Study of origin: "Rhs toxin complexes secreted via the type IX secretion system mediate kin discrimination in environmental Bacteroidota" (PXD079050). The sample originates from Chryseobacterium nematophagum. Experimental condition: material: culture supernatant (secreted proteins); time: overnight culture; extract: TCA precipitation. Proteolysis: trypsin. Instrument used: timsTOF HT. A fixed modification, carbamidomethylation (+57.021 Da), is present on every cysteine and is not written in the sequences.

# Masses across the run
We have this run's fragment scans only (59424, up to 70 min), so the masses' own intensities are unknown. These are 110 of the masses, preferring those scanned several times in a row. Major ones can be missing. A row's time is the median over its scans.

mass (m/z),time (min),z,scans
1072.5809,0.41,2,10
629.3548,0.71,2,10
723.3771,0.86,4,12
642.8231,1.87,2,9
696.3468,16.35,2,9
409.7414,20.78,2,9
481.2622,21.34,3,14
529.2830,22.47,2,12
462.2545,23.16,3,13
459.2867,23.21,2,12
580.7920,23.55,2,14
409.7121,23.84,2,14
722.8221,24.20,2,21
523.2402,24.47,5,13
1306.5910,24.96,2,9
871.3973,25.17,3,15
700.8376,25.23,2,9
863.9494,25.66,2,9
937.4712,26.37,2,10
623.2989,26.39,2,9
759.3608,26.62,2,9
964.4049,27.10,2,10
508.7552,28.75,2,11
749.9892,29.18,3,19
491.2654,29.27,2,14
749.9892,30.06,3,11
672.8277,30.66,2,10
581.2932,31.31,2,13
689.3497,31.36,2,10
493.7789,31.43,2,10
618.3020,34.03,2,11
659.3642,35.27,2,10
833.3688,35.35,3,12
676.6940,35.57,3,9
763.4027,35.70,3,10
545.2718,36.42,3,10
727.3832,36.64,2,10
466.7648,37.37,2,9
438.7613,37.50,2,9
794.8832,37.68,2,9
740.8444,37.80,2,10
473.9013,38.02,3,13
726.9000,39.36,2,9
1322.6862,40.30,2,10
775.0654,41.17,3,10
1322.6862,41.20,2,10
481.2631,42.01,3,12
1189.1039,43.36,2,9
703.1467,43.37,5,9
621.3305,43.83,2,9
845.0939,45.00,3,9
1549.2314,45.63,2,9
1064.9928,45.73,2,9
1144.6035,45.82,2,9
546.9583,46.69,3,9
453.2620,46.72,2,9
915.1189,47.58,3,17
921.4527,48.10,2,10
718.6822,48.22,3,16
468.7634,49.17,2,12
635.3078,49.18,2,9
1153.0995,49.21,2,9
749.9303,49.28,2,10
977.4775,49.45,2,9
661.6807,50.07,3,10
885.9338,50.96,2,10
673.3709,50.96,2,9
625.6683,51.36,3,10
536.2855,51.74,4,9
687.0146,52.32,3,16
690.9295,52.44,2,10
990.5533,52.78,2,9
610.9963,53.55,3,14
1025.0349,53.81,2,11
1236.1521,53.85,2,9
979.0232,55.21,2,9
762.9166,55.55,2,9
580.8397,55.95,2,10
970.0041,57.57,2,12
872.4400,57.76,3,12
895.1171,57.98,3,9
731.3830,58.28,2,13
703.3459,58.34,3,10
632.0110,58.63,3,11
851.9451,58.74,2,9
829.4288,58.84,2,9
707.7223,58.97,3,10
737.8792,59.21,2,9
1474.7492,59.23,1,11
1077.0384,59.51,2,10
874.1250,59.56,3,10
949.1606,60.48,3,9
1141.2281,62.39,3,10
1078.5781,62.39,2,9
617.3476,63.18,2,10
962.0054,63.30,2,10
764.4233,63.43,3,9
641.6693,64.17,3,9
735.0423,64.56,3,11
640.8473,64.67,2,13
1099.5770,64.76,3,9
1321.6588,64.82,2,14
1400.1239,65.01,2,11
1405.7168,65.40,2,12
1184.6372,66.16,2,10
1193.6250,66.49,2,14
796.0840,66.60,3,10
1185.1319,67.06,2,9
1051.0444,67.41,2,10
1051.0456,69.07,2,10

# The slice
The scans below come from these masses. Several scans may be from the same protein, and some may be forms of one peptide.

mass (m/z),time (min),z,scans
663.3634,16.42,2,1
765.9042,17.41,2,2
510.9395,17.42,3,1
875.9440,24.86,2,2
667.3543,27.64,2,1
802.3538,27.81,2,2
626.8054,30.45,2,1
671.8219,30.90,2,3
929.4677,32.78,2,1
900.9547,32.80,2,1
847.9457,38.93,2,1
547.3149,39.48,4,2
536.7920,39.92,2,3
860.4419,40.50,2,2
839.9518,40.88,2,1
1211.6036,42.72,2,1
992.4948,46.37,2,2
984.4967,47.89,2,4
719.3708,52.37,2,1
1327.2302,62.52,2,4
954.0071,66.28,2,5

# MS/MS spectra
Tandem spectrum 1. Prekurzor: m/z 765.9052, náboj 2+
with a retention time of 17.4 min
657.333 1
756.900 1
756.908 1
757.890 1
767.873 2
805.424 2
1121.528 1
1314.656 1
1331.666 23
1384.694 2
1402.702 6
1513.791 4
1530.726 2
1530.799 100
Matched peaks:
805.42 y7
1121.53 y10 +SND
1331.67 y12 +PL
1402.70 y13 +A
657.33 b12++
1384.69 b13 +A
756.90 precursor-H2O++
1530.80 precursor
Match: KAPLSNDQKAEMAK (90%)
From: Insulinase family protein (D1632_15190, A0A3M7L815)

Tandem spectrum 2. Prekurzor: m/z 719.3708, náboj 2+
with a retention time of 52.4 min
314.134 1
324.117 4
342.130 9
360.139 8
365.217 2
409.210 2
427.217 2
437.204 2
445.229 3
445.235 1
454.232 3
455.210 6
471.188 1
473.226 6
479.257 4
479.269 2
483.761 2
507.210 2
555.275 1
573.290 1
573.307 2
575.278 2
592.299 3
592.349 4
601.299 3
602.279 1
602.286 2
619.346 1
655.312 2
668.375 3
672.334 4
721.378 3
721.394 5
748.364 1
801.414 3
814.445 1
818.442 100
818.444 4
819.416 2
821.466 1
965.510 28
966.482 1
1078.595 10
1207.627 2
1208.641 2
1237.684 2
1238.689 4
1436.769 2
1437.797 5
Matched peaks:
365.22 y3 +FAK
479.26 y4 +N
592.35 y5 +L
721.39 y6 +E
818.44 y7 +P
965.51 y8 +F
1078.60 y9 +L
1207.63 y10 +E
360.14 b3 +ETE
473.23 b4 +L
801.41 y7-NH3
342.13 b3-H2O
455.21 b4-H2O
602.28 b5-H2O
445.23 a4
454.23 internal-PELN
601.30 internal-PELNF
672.33 internal-PELNFA
1208.64 y10 13C
Match: ETELFPELNFAK (99%)
From: Insulinase family protein (D1632_15190, A0A3M7L815)

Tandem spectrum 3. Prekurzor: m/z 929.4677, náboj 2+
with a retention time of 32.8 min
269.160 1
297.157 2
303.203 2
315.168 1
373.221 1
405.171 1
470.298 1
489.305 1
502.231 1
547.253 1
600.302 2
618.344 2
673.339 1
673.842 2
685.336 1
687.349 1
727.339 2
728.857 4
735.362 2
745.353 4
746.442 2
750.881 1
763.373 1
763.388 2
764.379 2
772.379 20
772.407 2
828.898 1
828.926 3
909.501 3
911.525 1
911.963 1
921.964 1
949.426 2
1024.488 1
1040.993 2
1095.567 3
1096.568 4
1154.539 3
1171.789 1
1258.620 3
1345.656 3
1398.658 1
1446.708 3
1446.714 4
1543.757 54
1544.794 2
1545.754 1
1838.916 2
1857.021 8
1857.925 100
Matched peaks:
303.20 y3 +GVK
489.31 y5 +VS
618.34 y6 +E
746.44 y7 +K
909.50 y8 +Y
1095.57 y10 +AD
1258.62 y11 +Y
1345.66 y12 +S
673.34 y12++
1446.71 y13 +T
1543.76 y14 +P
772.38 y14++
828.93 y15++ +I
315.17 b4
600.30 b7 +PTS
763.37 b8 +Y
949.43 b10 +AD
297.16 b4-H2O
745.35 b8-H2O
735.36 a8
1857.93 precursor
673.84 y12++ 13C
1096.57 y10 13C
Match: GGSIPTSYADYKEVSGVK (99%)
From: Insulinase family protein (D1632_15190, A0A3M7L815)

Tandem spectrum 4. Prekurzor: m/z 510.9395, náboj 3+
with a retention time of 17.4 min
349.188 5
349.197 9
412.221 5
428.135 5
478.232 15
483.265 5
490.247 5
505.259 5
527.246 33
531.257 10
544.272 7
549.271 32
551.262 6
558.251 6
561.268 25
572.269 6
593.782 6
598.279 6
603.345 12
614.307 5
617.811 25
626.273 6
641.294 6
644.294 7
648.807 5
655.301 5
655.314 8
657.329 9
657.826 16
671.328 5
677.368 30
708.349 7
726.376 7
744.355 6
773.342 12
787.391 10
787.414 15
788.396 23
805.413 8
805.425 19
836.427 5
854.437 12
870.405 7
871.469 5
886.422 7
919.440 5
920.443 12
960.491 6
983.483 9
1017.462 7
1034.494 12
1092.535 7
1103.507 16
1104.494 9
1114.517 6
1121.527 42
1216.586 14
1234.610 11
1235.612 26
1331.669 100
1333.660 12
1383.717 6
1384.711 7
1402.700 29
Same neutral mass as scan 1, at another charge and at about the same time. The peaks in common include that scan's b12++, y7, y10, y12 and y13.
Matched peaks:
349.19 y3 +MAK
478.23 y4 +E
549.27 y5 +A
677.37 y6 +K
805.43 y7 +Q
920.44 y8 +D
1034.49 y9 +N
1121.53 y10 +S
561.27 y10++
1234.61 y11 +L
617.81 y11++
1331.67 y12 +P
1402.70 y13 +A
726.38 b7
854.44 b8 +Q
657.33 b12++
531.26 y5-H2O
787.41 y7-H2O
788.40 y7-NH3
1017.46 y9-NH3
1103.51 y10-H2O
1104.49 y10-NH3
1216.59 y11-H2O
657.83 y12-NH3++
836.43 b8-H2O
505.26 precursor-NH3+++
412.22 internal-PLSN
527.25 internal-PLSND
655.30 internal-PLSNDQ
Match: KAPLSNDQKAEMAK (99%)
From: Insulinase family protein (D1632_15190, A0A3M7L815)

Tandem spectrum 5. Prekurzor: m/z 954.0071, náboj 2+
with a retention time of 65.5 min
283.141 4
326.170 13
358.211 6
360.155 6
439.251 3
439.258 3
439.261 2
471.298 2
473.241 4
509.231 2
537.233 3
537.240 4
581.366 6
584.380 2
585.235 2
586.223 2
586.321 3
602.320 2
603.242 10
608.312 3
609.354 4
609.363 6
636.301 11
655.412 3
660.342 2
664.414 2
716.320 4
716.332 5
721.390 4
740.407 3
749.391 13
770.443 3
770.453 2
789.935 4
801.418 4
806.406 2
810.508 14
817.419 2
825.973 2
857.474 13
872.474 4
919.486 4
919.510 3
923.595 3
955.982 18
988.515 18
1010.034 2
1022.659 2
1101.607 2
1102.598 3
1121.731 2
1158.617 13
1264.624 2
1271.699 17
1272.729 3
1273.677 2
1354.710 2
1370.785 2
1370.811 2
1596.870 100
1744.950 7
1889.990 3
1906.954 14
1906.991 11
Matched peaks:
358.21 y3 +NPK
471.30 y4 +I
584.38 y5 +I
655.41 y6 +A
770.44 y7 +D
857.47 y8 +S
988.52 y9 +M
1101.61 y10 +L
1158.62 y11 +G
1271.70 y12 +L
1370.79 y13 +V
1596.87 y15 +PE
872.47 y16++ +F
537.23 b4
636.30 b5 +V
749.39 b6 +L
806.41 b7 +G
919.49 b8 +L
789.94 y15-H2O++
283.14 a2
608.31 a5
721.39 a6
1906.99 precursor
326.17 internal-PEV
439.26 internal-PEVL
473.24 internal-FPEV
609.36 internal-PEVLGL
Match: YFPEVLGLMSDAIINPK (99%)
From: Insulinase family protein (D1632_15190, A0A3M7L815)

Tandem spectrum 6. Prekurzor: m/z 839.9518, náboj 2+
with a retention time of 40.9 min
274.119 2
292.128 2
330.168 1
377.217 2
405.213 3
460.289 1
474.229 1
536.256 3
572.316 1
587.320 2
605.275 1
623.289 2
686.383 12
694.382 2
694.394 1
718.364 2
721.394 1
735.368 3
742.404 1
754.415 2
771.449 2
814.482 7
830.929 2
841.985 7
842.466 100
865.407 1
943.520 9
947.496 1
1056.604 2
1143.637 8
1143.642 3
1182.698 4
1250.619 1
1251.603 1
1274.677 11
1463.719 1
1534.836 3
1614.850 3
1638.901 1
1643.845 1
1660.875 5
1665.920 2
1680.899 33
Matched peaks:
460.29 y4
686.38 y6 +PE
814.48 y7 +K
943.52 y8 +E
1056.60 y9 +L
1143.64 y10 +S
572.32 y10++
1274.68 y11 +M
694.38 y12++ +I
1534.84 y13 +F
292.13 b3 +GSF
405.21 b4 +I
536.26 b5 +M
623.29 b6 +S
865.41 b8 +LE
274.12 b3-H2O
605.28 b6-H2O
718.36 b7-H2O
377.22 a4
830.93 precursor-H2O++
330.17 internal-SLE
Match: GSFIMSLEKPETIAR (99%)
From: Insulinase family protein (D1632_15190, A0A3M7L815)

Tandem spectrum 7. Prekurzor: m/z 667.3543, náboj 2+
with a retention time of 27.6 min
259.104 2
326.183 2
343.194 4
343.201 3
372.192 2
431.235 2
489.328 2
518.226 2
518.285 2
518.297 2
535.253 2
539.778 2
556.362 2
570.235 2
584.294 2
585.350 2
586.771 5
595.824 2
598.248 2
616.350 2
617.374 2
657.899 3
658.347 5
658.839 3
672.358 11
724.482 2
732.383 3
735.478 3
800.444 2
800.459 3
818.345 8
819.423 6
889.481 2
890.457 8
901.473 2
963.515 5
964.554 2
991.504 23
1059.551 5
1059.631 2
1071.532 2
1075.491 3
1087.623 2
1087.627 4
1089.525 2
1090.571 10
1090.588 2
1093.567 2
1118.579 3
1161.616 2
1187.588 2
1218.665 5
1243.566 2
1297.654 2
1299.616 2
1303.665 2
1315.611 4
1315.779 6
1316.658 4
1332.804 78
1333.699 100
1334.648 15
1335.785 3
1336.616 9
Matched peaks:
518.30 y5
732.38 y7 +DV
819.42 y8 +S
890.46 y9 +A
991.50 y10 +T
1090.57 y11 +V
1218.67 y12 +K
343.19 b3 +DKV
1187.59 b12
658.35 precursor-H2O++
658.84 precursor-NH3++
1333.70 precursor
Match: DKVTASDVSNAVK (99%)
From: Insulinase family protein (D1632_15190, A0A3M7L815)

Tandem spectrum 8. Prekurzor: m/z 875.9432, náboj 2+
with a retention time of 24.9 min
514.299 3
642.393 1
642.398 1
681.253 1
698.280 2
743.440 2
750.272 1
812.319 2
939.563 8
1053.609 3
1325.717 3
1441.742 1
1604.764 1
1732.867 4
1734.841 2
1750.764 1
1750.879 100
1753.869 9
Matched peaks:
514.30 y5
642.39 y6 +K
743.44 y7 +T
939.56 y9 +PV
1053.61 y10 +N
1325.72 y13 +SNA
698.28 b6
812.32 b7 +N
1604.76 b15
681.25 b6-NH3
1750.88 precursor
Match: YFDSNANPVTKPAAQK (90%)
From: Insulinase family protein (D1632_15190, A0A3M7L815)

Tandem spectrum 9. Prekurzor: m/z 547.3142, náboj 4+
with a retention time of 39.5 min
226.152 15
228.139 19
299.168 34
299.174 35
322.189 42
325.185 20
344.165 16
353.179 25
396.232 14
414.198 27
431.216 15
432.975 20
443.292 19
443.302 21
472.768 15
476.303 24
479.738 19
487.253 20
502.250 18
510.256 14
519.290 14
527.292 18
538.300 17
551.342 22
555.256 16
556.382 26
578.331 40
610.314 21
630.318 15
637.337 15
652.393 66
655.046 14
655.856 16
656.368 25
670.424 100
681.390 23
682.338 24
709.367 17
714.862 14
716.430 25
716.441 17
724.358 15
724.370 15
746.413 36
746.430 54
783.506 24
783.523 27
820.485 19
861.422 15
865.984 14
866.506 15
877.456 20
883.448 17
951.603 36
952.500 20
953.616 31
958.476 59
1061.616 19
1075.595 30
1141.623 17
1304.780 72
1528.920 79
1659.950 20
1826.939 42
Matched peaks:
443.30 y4
556.38 y5 +I
670.42 y6 +N
783.51 y7 +I
951.60 y9 +PA
476.30 y9++
652.39 y13++
716.44 y14++ +K
1528.92 y15 +P
1659.95 y16 +M
527.29 b5
510.26 b5-NH3
299.17 internal-LNA
414.20 internal-DLNA
578.33 internal-PKPGPT
Match: IDLNAMPKPGPTPAINIAKPK (90%)
From: Insulinase family protein (D1632_15190, A0A3M7L815)

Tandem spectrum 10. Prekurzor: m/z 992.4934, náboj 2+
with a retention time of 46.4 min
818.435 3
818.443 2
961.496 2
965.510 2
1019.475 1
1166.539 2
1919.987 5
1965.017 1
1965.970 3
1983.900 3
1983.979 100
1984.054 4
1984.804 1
Compared with scan 2, the neutral mass is about 546.25 Da heavier. Shared peaks include that scan's y7 and y8. Shifted by that mass: that scan's b4 to 1019.48 (b9 here).
Matched peaks:
818.44 y7
965.51 y8 +F
1019.48 b9
1166.54 b10 +F
1983.98 precursor
Match: AEM(ox)AKETELFPELNFAK (60%); else other (40%)
From: Insulinase family protein (D1632_15190, A0A3M7L815), if the peptide is right

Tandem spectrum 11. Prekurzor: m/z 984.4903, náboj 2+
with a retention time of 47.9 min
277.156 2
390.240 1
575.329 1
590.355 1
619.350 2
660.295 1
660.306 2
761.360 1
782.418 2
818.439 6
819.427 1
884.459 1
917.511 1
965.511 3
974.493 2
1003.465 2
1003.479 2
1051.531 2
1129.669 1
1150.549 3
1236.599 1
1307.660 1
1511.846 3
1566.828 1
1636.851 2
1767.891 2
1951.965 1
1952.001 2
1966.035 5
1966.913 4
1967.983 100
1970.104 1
Compared with scan 2, the neutral mass is about 530.24 Da heavier. Shared peaks include that scan's y7 and y8. Shifted by that mass: that scan's b4 to 1003.48 (b9 here).
Matched peaks:
818.44 y7
965.51 y8 +F
1636.85 y14
1767.89 y15 +M
884.46 y15++
660.31 b6
761.36 b7 +T
1003.48 b9 +EL
1150.55 b10 +F
575.33 y5-NH3
1967.98 precursor
Match: AEMAKETELFPELNFAK (90%)
From: Insulinase family protein (D1632_15190, A0A3M7L815)

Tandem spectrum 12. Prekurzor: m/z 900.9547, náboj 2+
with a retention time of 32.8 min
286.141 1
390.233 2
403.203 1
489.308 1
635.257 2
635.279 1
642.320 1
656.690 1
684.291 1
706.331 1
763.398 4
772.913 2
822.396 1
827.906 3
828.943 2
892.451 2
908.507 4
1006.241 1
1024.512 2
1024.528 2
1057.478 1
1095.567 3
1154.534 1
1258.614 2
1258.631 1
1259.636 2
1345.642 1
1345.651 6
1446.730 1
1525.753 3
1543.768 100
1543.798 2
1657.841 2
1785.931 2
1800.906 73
Compared with scan 3, this peptide measures about 57.03 Da lighter. Shared peaks include scan 3's y5, y10, y11, y12, y13, y14 and y15++. Shifted by that mass: scan 3's b8 to 706.33 (b7 here).
Matched peaks:
390.23 y4
489.31 y5 +V
1024.53 y9
1095.57 y10 +A
1258.63 y11 +Y
1345.65 y12 +S
1446.73 y13 +T
1543.77 y14 +P
828.94 y15++ +I
706.33 b7
827.91 b16++
1525.75 y14-H2O
892.45 precursor-NH3++
1800.91 precursor
286.14 internal-PTS
Match: GSIPTSYADYKEVSGVK (99%)
From: Insulinase family protein (D1632_15190, A0A3M7L815)

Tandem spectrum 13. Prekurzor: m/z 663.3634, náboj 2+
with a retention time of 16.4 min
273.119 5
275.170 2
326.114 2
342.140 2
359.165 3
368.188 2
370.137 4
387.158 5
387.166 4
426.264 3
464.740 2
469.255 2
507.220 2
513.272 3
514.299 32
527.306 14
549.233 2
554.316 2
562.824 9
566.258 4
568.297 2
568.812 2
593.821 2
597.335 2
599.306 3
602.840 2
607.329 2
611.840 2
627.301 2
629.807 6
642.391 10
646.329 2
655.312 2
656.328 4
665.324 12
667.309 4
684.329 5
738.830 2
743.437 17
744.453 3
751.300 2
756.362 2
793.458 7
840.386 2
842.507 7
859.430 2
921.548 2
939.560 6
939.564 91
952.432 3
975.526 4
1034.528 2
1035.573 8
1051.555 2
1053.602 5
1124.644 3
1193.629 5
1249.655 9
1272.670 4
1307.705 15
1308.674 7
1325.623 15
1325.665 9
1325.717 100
Relative to scan 8, this peptide measures about 425.16 Da lighter. The peaks in common include scan 8's y5, y6, y7, y9 and y10. Moved by the same mass: scan 8's b6 to 273.12 (b3 here), b7 to 387.17 (b4 here).
Matched peaks:
275.17 y2 +QK
514.30 y5 +PAA
642.39 y6 +K
743.44 y7 +T
842.51 y8 +V
939.56 y9 +P
1053.60 y10 +N
527.31 y10++
1124.64 y11 +A
562.82 y11++
273.12 b3 +SNA
387.17 b4 +N
684.33 b7 +PVT
1051.56 b11
921.55 y9-H2O
554.32 y11-NH3++
370.14 b4-NH3
566.26 b6-NH3
667.31 b7-NH3
1034.53 b11-NH3
359.17 a4
1325.72 precursor
Match: SNANPVTKPAAQK (99%)
From: Insulinase family protein (D1632_15190, A0A3M7L815)

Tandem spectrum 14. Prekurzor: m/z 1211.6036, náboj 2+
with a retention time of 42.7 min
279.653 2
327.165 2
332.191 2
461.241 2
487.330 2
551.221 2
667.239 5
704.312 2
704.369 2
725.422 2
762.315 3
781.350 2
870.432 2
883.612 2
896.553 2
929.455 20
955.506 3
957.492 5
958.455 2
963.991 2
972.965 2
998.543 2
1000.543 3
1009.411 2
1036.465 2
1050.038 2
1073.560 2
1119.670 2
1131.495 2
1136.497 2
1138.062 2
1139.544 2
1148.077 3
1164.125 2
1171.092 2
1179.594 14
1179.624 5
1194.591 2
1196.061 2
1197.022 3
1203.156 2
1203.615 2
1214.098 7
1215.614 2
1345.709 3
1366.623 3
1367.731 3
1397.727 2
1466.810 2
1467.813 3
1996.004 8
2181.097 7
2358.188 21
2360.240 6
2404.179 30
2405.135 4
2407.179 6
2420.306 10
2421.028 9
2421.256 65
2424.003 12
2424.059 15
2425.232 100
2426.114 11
Matched peaks:
332.19 y3 +NAK
461.24 y4 +E
929.46 y8
667.24 b5
1138.06 y20-H2O++
762.32 b6-H2O
972.97 b17-NH3++
1179.59 precursor-CH4SO++
Match: EFM(ox)NELNAISTVKPEELENAK (60%); else other (40%)
From: Insulinase family protein (D1632_15190, A0A3M7L815), if the peptide is right

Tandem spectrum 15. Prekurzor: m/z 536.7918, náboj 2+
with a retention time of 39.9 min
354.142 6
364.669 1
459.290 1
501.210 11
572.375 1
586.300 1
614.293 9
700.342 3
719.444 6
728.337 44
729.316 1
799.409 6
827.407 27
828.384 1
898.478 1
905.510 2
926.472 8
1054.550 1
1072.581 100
Matched peaks: nothing assigned
Match: unknown

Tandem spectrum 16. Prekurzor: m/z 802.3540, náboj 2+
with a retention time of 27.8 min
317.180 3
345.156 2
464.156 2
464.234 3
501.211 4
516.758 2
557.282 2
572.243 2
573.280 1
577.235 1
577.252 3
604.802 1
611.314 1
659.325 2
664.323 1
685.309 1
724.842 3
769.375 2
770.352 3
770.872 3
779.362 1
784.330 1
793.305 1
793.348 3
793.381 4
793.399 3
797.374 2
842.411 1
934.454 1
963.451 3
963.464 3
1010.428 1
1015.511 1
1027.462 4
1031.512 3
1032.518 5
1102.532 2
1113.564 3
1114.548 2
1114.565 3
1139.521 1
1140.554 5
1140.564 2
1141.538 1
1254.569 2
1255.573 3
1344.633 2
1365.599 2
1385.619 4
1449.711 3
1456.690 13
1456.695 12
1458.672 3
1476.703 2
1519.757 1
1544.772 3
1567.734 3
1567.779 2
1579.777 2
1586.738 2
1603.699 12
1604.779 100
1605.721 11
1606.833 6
Matched peaks:
793.38 y7
1027.46 y9 +SM(ox)
1140.55 y10 +I
1254.57 y11 +N
1385.62 y12 +M
464.16 b4
577.25 b5 +I
963.45 y9-CH4SO
1010.43 y9-NH3
793.31 b7-H2O
770.35 precursor-CH4SO++
793.35 precursor-H2O++
1603.70 precursor
Match: MSMNISM(ox)M(ox)GNTVQK (90%)
From: Insulinase family protein (D1632_15190, A0A3M7L815)

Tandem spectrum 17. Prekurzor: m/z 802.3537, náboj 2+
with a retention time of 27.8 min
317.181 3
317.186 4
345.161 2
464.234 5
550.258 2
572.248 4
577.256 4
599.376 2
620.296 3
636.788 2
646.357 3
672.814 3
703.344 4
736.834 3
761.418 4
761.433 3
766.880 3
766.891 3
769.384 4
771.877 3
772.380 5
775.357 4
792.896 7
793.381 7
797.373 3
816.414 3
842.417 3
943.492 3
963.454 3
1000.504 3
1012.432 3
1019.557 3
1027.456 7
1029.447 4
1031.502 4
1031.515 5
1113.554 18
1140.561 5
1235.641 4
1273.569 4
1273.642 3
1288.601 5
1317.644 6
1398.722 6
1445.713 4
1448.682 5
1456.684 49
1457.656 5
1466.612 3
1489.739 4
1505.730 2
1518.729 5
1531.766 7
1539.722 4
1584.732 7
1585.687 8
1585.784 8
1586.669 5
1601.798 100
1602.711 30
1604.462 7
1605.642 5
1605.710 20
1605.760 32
The same precursor as scan 16 and at about the same time. Recurring here: that scan's b5, y7, y9 and y10.
Matched peaks:
646.36 y6
793.38 y7 +M(ox)
1027.46 y9 +SM(ox)
1140.56 y10 +I
736.83 y13++ +SMN
577.26 b5
Match: MSMNISM(ox)M(ox)GNTVQK (90%)
From: Insulinase family protein (D1632_15190, A0A3M7L815)

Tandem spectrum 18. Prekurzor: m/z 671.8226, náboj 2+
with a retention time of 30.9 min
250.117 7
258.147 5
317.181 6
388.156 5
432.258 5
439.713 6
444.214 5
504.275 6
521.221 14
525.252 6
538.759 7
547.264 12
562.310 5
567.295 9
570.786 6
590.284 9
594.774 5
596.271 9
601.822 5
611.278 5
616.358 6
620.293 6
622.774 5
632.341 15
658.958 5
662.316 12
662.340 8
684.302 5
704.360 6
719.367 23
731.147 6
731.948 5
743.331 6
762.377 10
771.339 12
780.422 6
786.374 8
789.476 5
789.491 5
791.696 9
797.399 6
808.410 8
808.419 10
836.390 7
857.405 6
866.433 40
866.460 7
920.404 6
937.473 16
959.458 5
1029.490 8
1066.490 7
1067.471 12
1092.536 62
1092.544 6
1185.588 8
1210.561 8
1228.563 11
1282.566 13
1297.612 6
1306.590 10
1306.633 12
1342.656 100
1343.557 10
Matched peaks:
432.26 y4
632.34 y6 +AE
719.37 y7 +S
866.43 y8 +F
1092.54 y10 +PE
590.28 y11++ +S
258.15 internal-ASV
Match: YSPEFSAEASVR (99%)
From: Insulinase family protein (D1632_15190, A0A3M7L815)

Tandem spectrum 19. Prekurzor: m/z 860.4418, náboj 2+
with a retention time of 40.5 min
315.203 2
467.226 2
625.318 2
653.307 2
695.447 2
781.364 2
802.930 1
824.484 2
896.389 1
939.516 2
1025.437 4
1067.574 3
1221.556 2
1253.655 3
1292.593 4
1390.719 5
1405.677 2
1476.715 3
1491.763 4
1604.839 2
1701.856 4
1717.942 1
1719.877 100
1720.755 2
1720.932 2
Matched peaks: nothing assigned
Match: no reliable match

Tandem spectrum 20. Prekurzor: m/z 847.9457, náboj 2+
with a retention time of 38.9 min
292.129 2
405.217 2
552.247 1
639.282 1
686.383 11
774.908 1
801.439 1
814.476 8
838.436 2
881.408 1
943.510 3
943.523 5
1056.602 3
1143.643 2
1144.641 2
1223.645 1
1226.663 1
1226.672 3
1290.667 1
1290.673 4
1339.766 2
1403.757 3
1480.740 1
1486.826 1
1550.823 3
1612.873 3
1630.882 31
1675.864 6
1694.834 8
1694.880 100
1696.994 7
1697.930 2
Compared with scan 6, the neutral mass is about 15.99 Da heavier. Shared peaks include scan 6's b3, b4, y6, y7, y8, y9 and y10. Shifted by that mass: scan 6's b5 to 552.25, b6 to 639.28, b8 to 881.41, y11 to 1290.67, y13 to 1550.82.
Matched peaks:
686.38 y6
814.48 y7 +K
943.52 y8 +E
1056.60 y9 +L
1143.64 y10 +S
1290.67 y11 +M(ox)
1403.76 y12 +I
1550.82 y13 +F
292.13 b3 +GSF
405.22 b4 +I
552.25 b5 +M(ox)
639.28 b6 +S
881.41 b8 +LE
1226.67 y11-CH4SO
1339.77 y12-CH4SO
1486.83 y13-CH4SO
1694.88 precursor
1144.64 y10 13C
Match: GSFIM(ox)SLEKPETIAR (99%)
From: Insulinase family protein (D1632_15190, A0A3M7L815)

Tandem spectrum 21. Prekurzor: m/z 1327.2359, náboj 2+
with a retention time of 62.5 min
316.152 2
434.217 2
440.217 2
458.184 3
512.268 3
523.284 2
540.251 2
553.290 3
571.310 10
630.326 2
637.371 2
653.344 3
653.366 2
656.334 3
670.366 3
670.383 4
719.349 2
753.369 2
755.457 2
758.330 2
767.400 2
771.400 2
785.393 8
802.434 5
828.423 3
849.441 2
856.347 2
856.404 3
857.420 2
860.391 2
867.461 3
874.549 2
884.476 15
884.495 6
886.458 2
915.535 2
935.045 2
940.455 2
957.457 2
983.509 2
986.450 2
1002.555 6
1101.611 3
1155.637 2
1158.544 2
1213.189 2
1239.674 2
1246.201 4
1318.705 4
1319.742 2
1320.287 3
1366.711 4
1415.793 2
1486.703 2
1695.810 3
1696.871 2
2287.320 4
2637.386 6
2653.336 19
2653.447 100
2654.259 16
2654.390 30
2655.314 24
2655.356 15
Matched peaks:
802.43 y7
915.54 y8 +L
1002.56 y9 +S
1101.61 y10 +V
1415.79 y13 +QSV
1155.64 y22++
571.31 b5
670.38 b6 +V
785.39 b7 +D
884.48 b8 +V
1366.71 b13
440.22 b4-H2O
553.29 b5-H2O
653.34 b6-NH3
767.40 b7-H2O
867.46 b8-NH3
1318.71 precursor-NH3++
2653.45 precursor
Match: TEINIVDVPSAVQSVVSLNNINSLK (90%)
From: Insulinase family protein (D1632_15190, A0A3M7L815)

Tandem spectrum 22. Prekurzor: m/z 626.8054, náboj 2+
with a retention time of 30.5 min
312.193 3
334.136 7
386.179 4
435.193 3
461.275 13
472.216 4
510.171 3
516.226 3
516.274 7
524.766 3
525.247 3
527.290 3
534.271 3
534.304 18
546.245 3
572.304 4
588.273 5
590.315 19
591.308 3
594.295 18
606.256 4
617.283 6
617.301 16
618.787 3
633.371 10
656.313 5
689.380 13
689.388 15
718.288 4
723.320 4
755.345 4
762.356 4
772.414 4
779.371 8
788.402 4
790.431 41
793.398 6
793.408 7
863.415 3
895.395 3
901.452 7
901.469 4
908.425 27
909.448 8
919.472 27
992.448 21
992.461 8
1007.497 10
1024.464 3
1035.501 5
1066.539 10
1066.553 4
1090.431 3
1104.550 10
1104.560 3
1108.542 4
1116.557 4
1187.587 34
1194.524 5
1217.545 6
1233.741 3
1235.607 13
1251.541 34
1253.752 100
Matched peaks:
461.28 y4
590.32 y5 +E
689.38 y6 +V
790.43 y7 +T
919.47 y8 +E
1066.54 y9 +F
334.14 b3 +GEF
992.46 b9
572.30 y5-H2O
772.41 y7-H2O
901.47 y8-H2O
524.77 y9-H2O++
Match: GEFETVESINK (99%)
From: Insulinase family protein (D1632_15190, A0A3M7L815)

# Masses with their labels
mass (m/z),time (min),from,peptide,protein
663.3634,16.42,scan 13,SNANPVTKPAAQK,Insulinase family protein (A0A3M7L815)
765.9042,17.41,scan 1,KAPLSNDQKAEMAK,Insulinase family protein (A0A3M7L815)
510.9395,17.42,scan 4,KAPLSNDQKAEMAK,Insulinase family protein (A0A3M7L815)
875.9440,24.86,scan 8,YFDSNANPVTKPAAQK,Insulinase family protein (A0A3M7L815)
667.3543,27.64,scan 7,DKVTASDVSNAVK,Insulinase family protein (A0A3M7L815)
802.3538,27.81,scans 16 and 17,MSMNISM(ox)M(ox)GNTVQK,Insulinase family protein (A0A3M7L815)
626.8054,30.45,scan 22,GEFETVESINK,Insulinase family protein (A0A3M7L815)
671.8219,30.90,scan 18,YSPEFSAEASVR,Insulinase family protein (A0A3M7L815)
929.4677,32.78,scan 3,GGSIPTSYADYKEVSGVK,Insulinase family protein (A0A3M7L815)
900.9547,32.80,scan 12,GSIPTSYADYKEVSGVK,Insulinase family protein (A0A3M7L815)
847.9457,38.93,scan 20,GSFIM(ox)SLEKPETIAR,Insulinase family protein (A0A3M7L815)
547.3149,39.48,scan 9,IDLNAMPKPGPTPAINIAKPK,Insulinase family protein (A0A3M7L815)
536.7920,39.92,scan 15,not assigned,-
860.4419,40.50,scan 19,not assigned,-
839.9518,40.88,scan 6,GSFIMSLEKPETIAR,Insulinase family protein (A0A3M7L815)
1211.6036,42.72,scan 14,EFM(ox)NELNAISTVKPEELENAK (uncertain),"Insulinase family protein (A0A3M7L815), if the peptide is right"
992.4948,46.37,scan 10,AEM(ox)AKETELFPELNFAK (uncertain),"Insulinase family protein (A0A3M7L815), if the peptide is right"
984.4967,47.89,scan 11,AEMAKETELFPELNFAK,Insulinase family protein (A0A3M7L815)
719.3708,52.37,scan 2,ETELFPELNFAK,Insulinase family protein (A0A3M7L815)
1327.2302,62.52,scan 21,TEINIVDVPSAVQSVVSLNNINSLK,Insulinase family protein (A0A3M7L815)
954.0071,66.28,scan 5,YFPEVLGLMSDAIINPK,Insulinase family protein (A0A3M7L815)

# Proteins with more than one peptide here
- Scans 1, 2, 3, 4, 5, 6, 7, 8, 9, 11, 12, 13, 16, 17, 18, 20, 21 and 22: 15 peptides of Insulinase family protein (D1632_15190, A0A3M7L815). These scans cover residues 23-43, 129-145, 189-199, 261-285, 332-343, 378-392, 415-427, 459-474, 529-542, 558-583 and 628-645 of its 677 residues. Scans 10 and 14 may belong here too.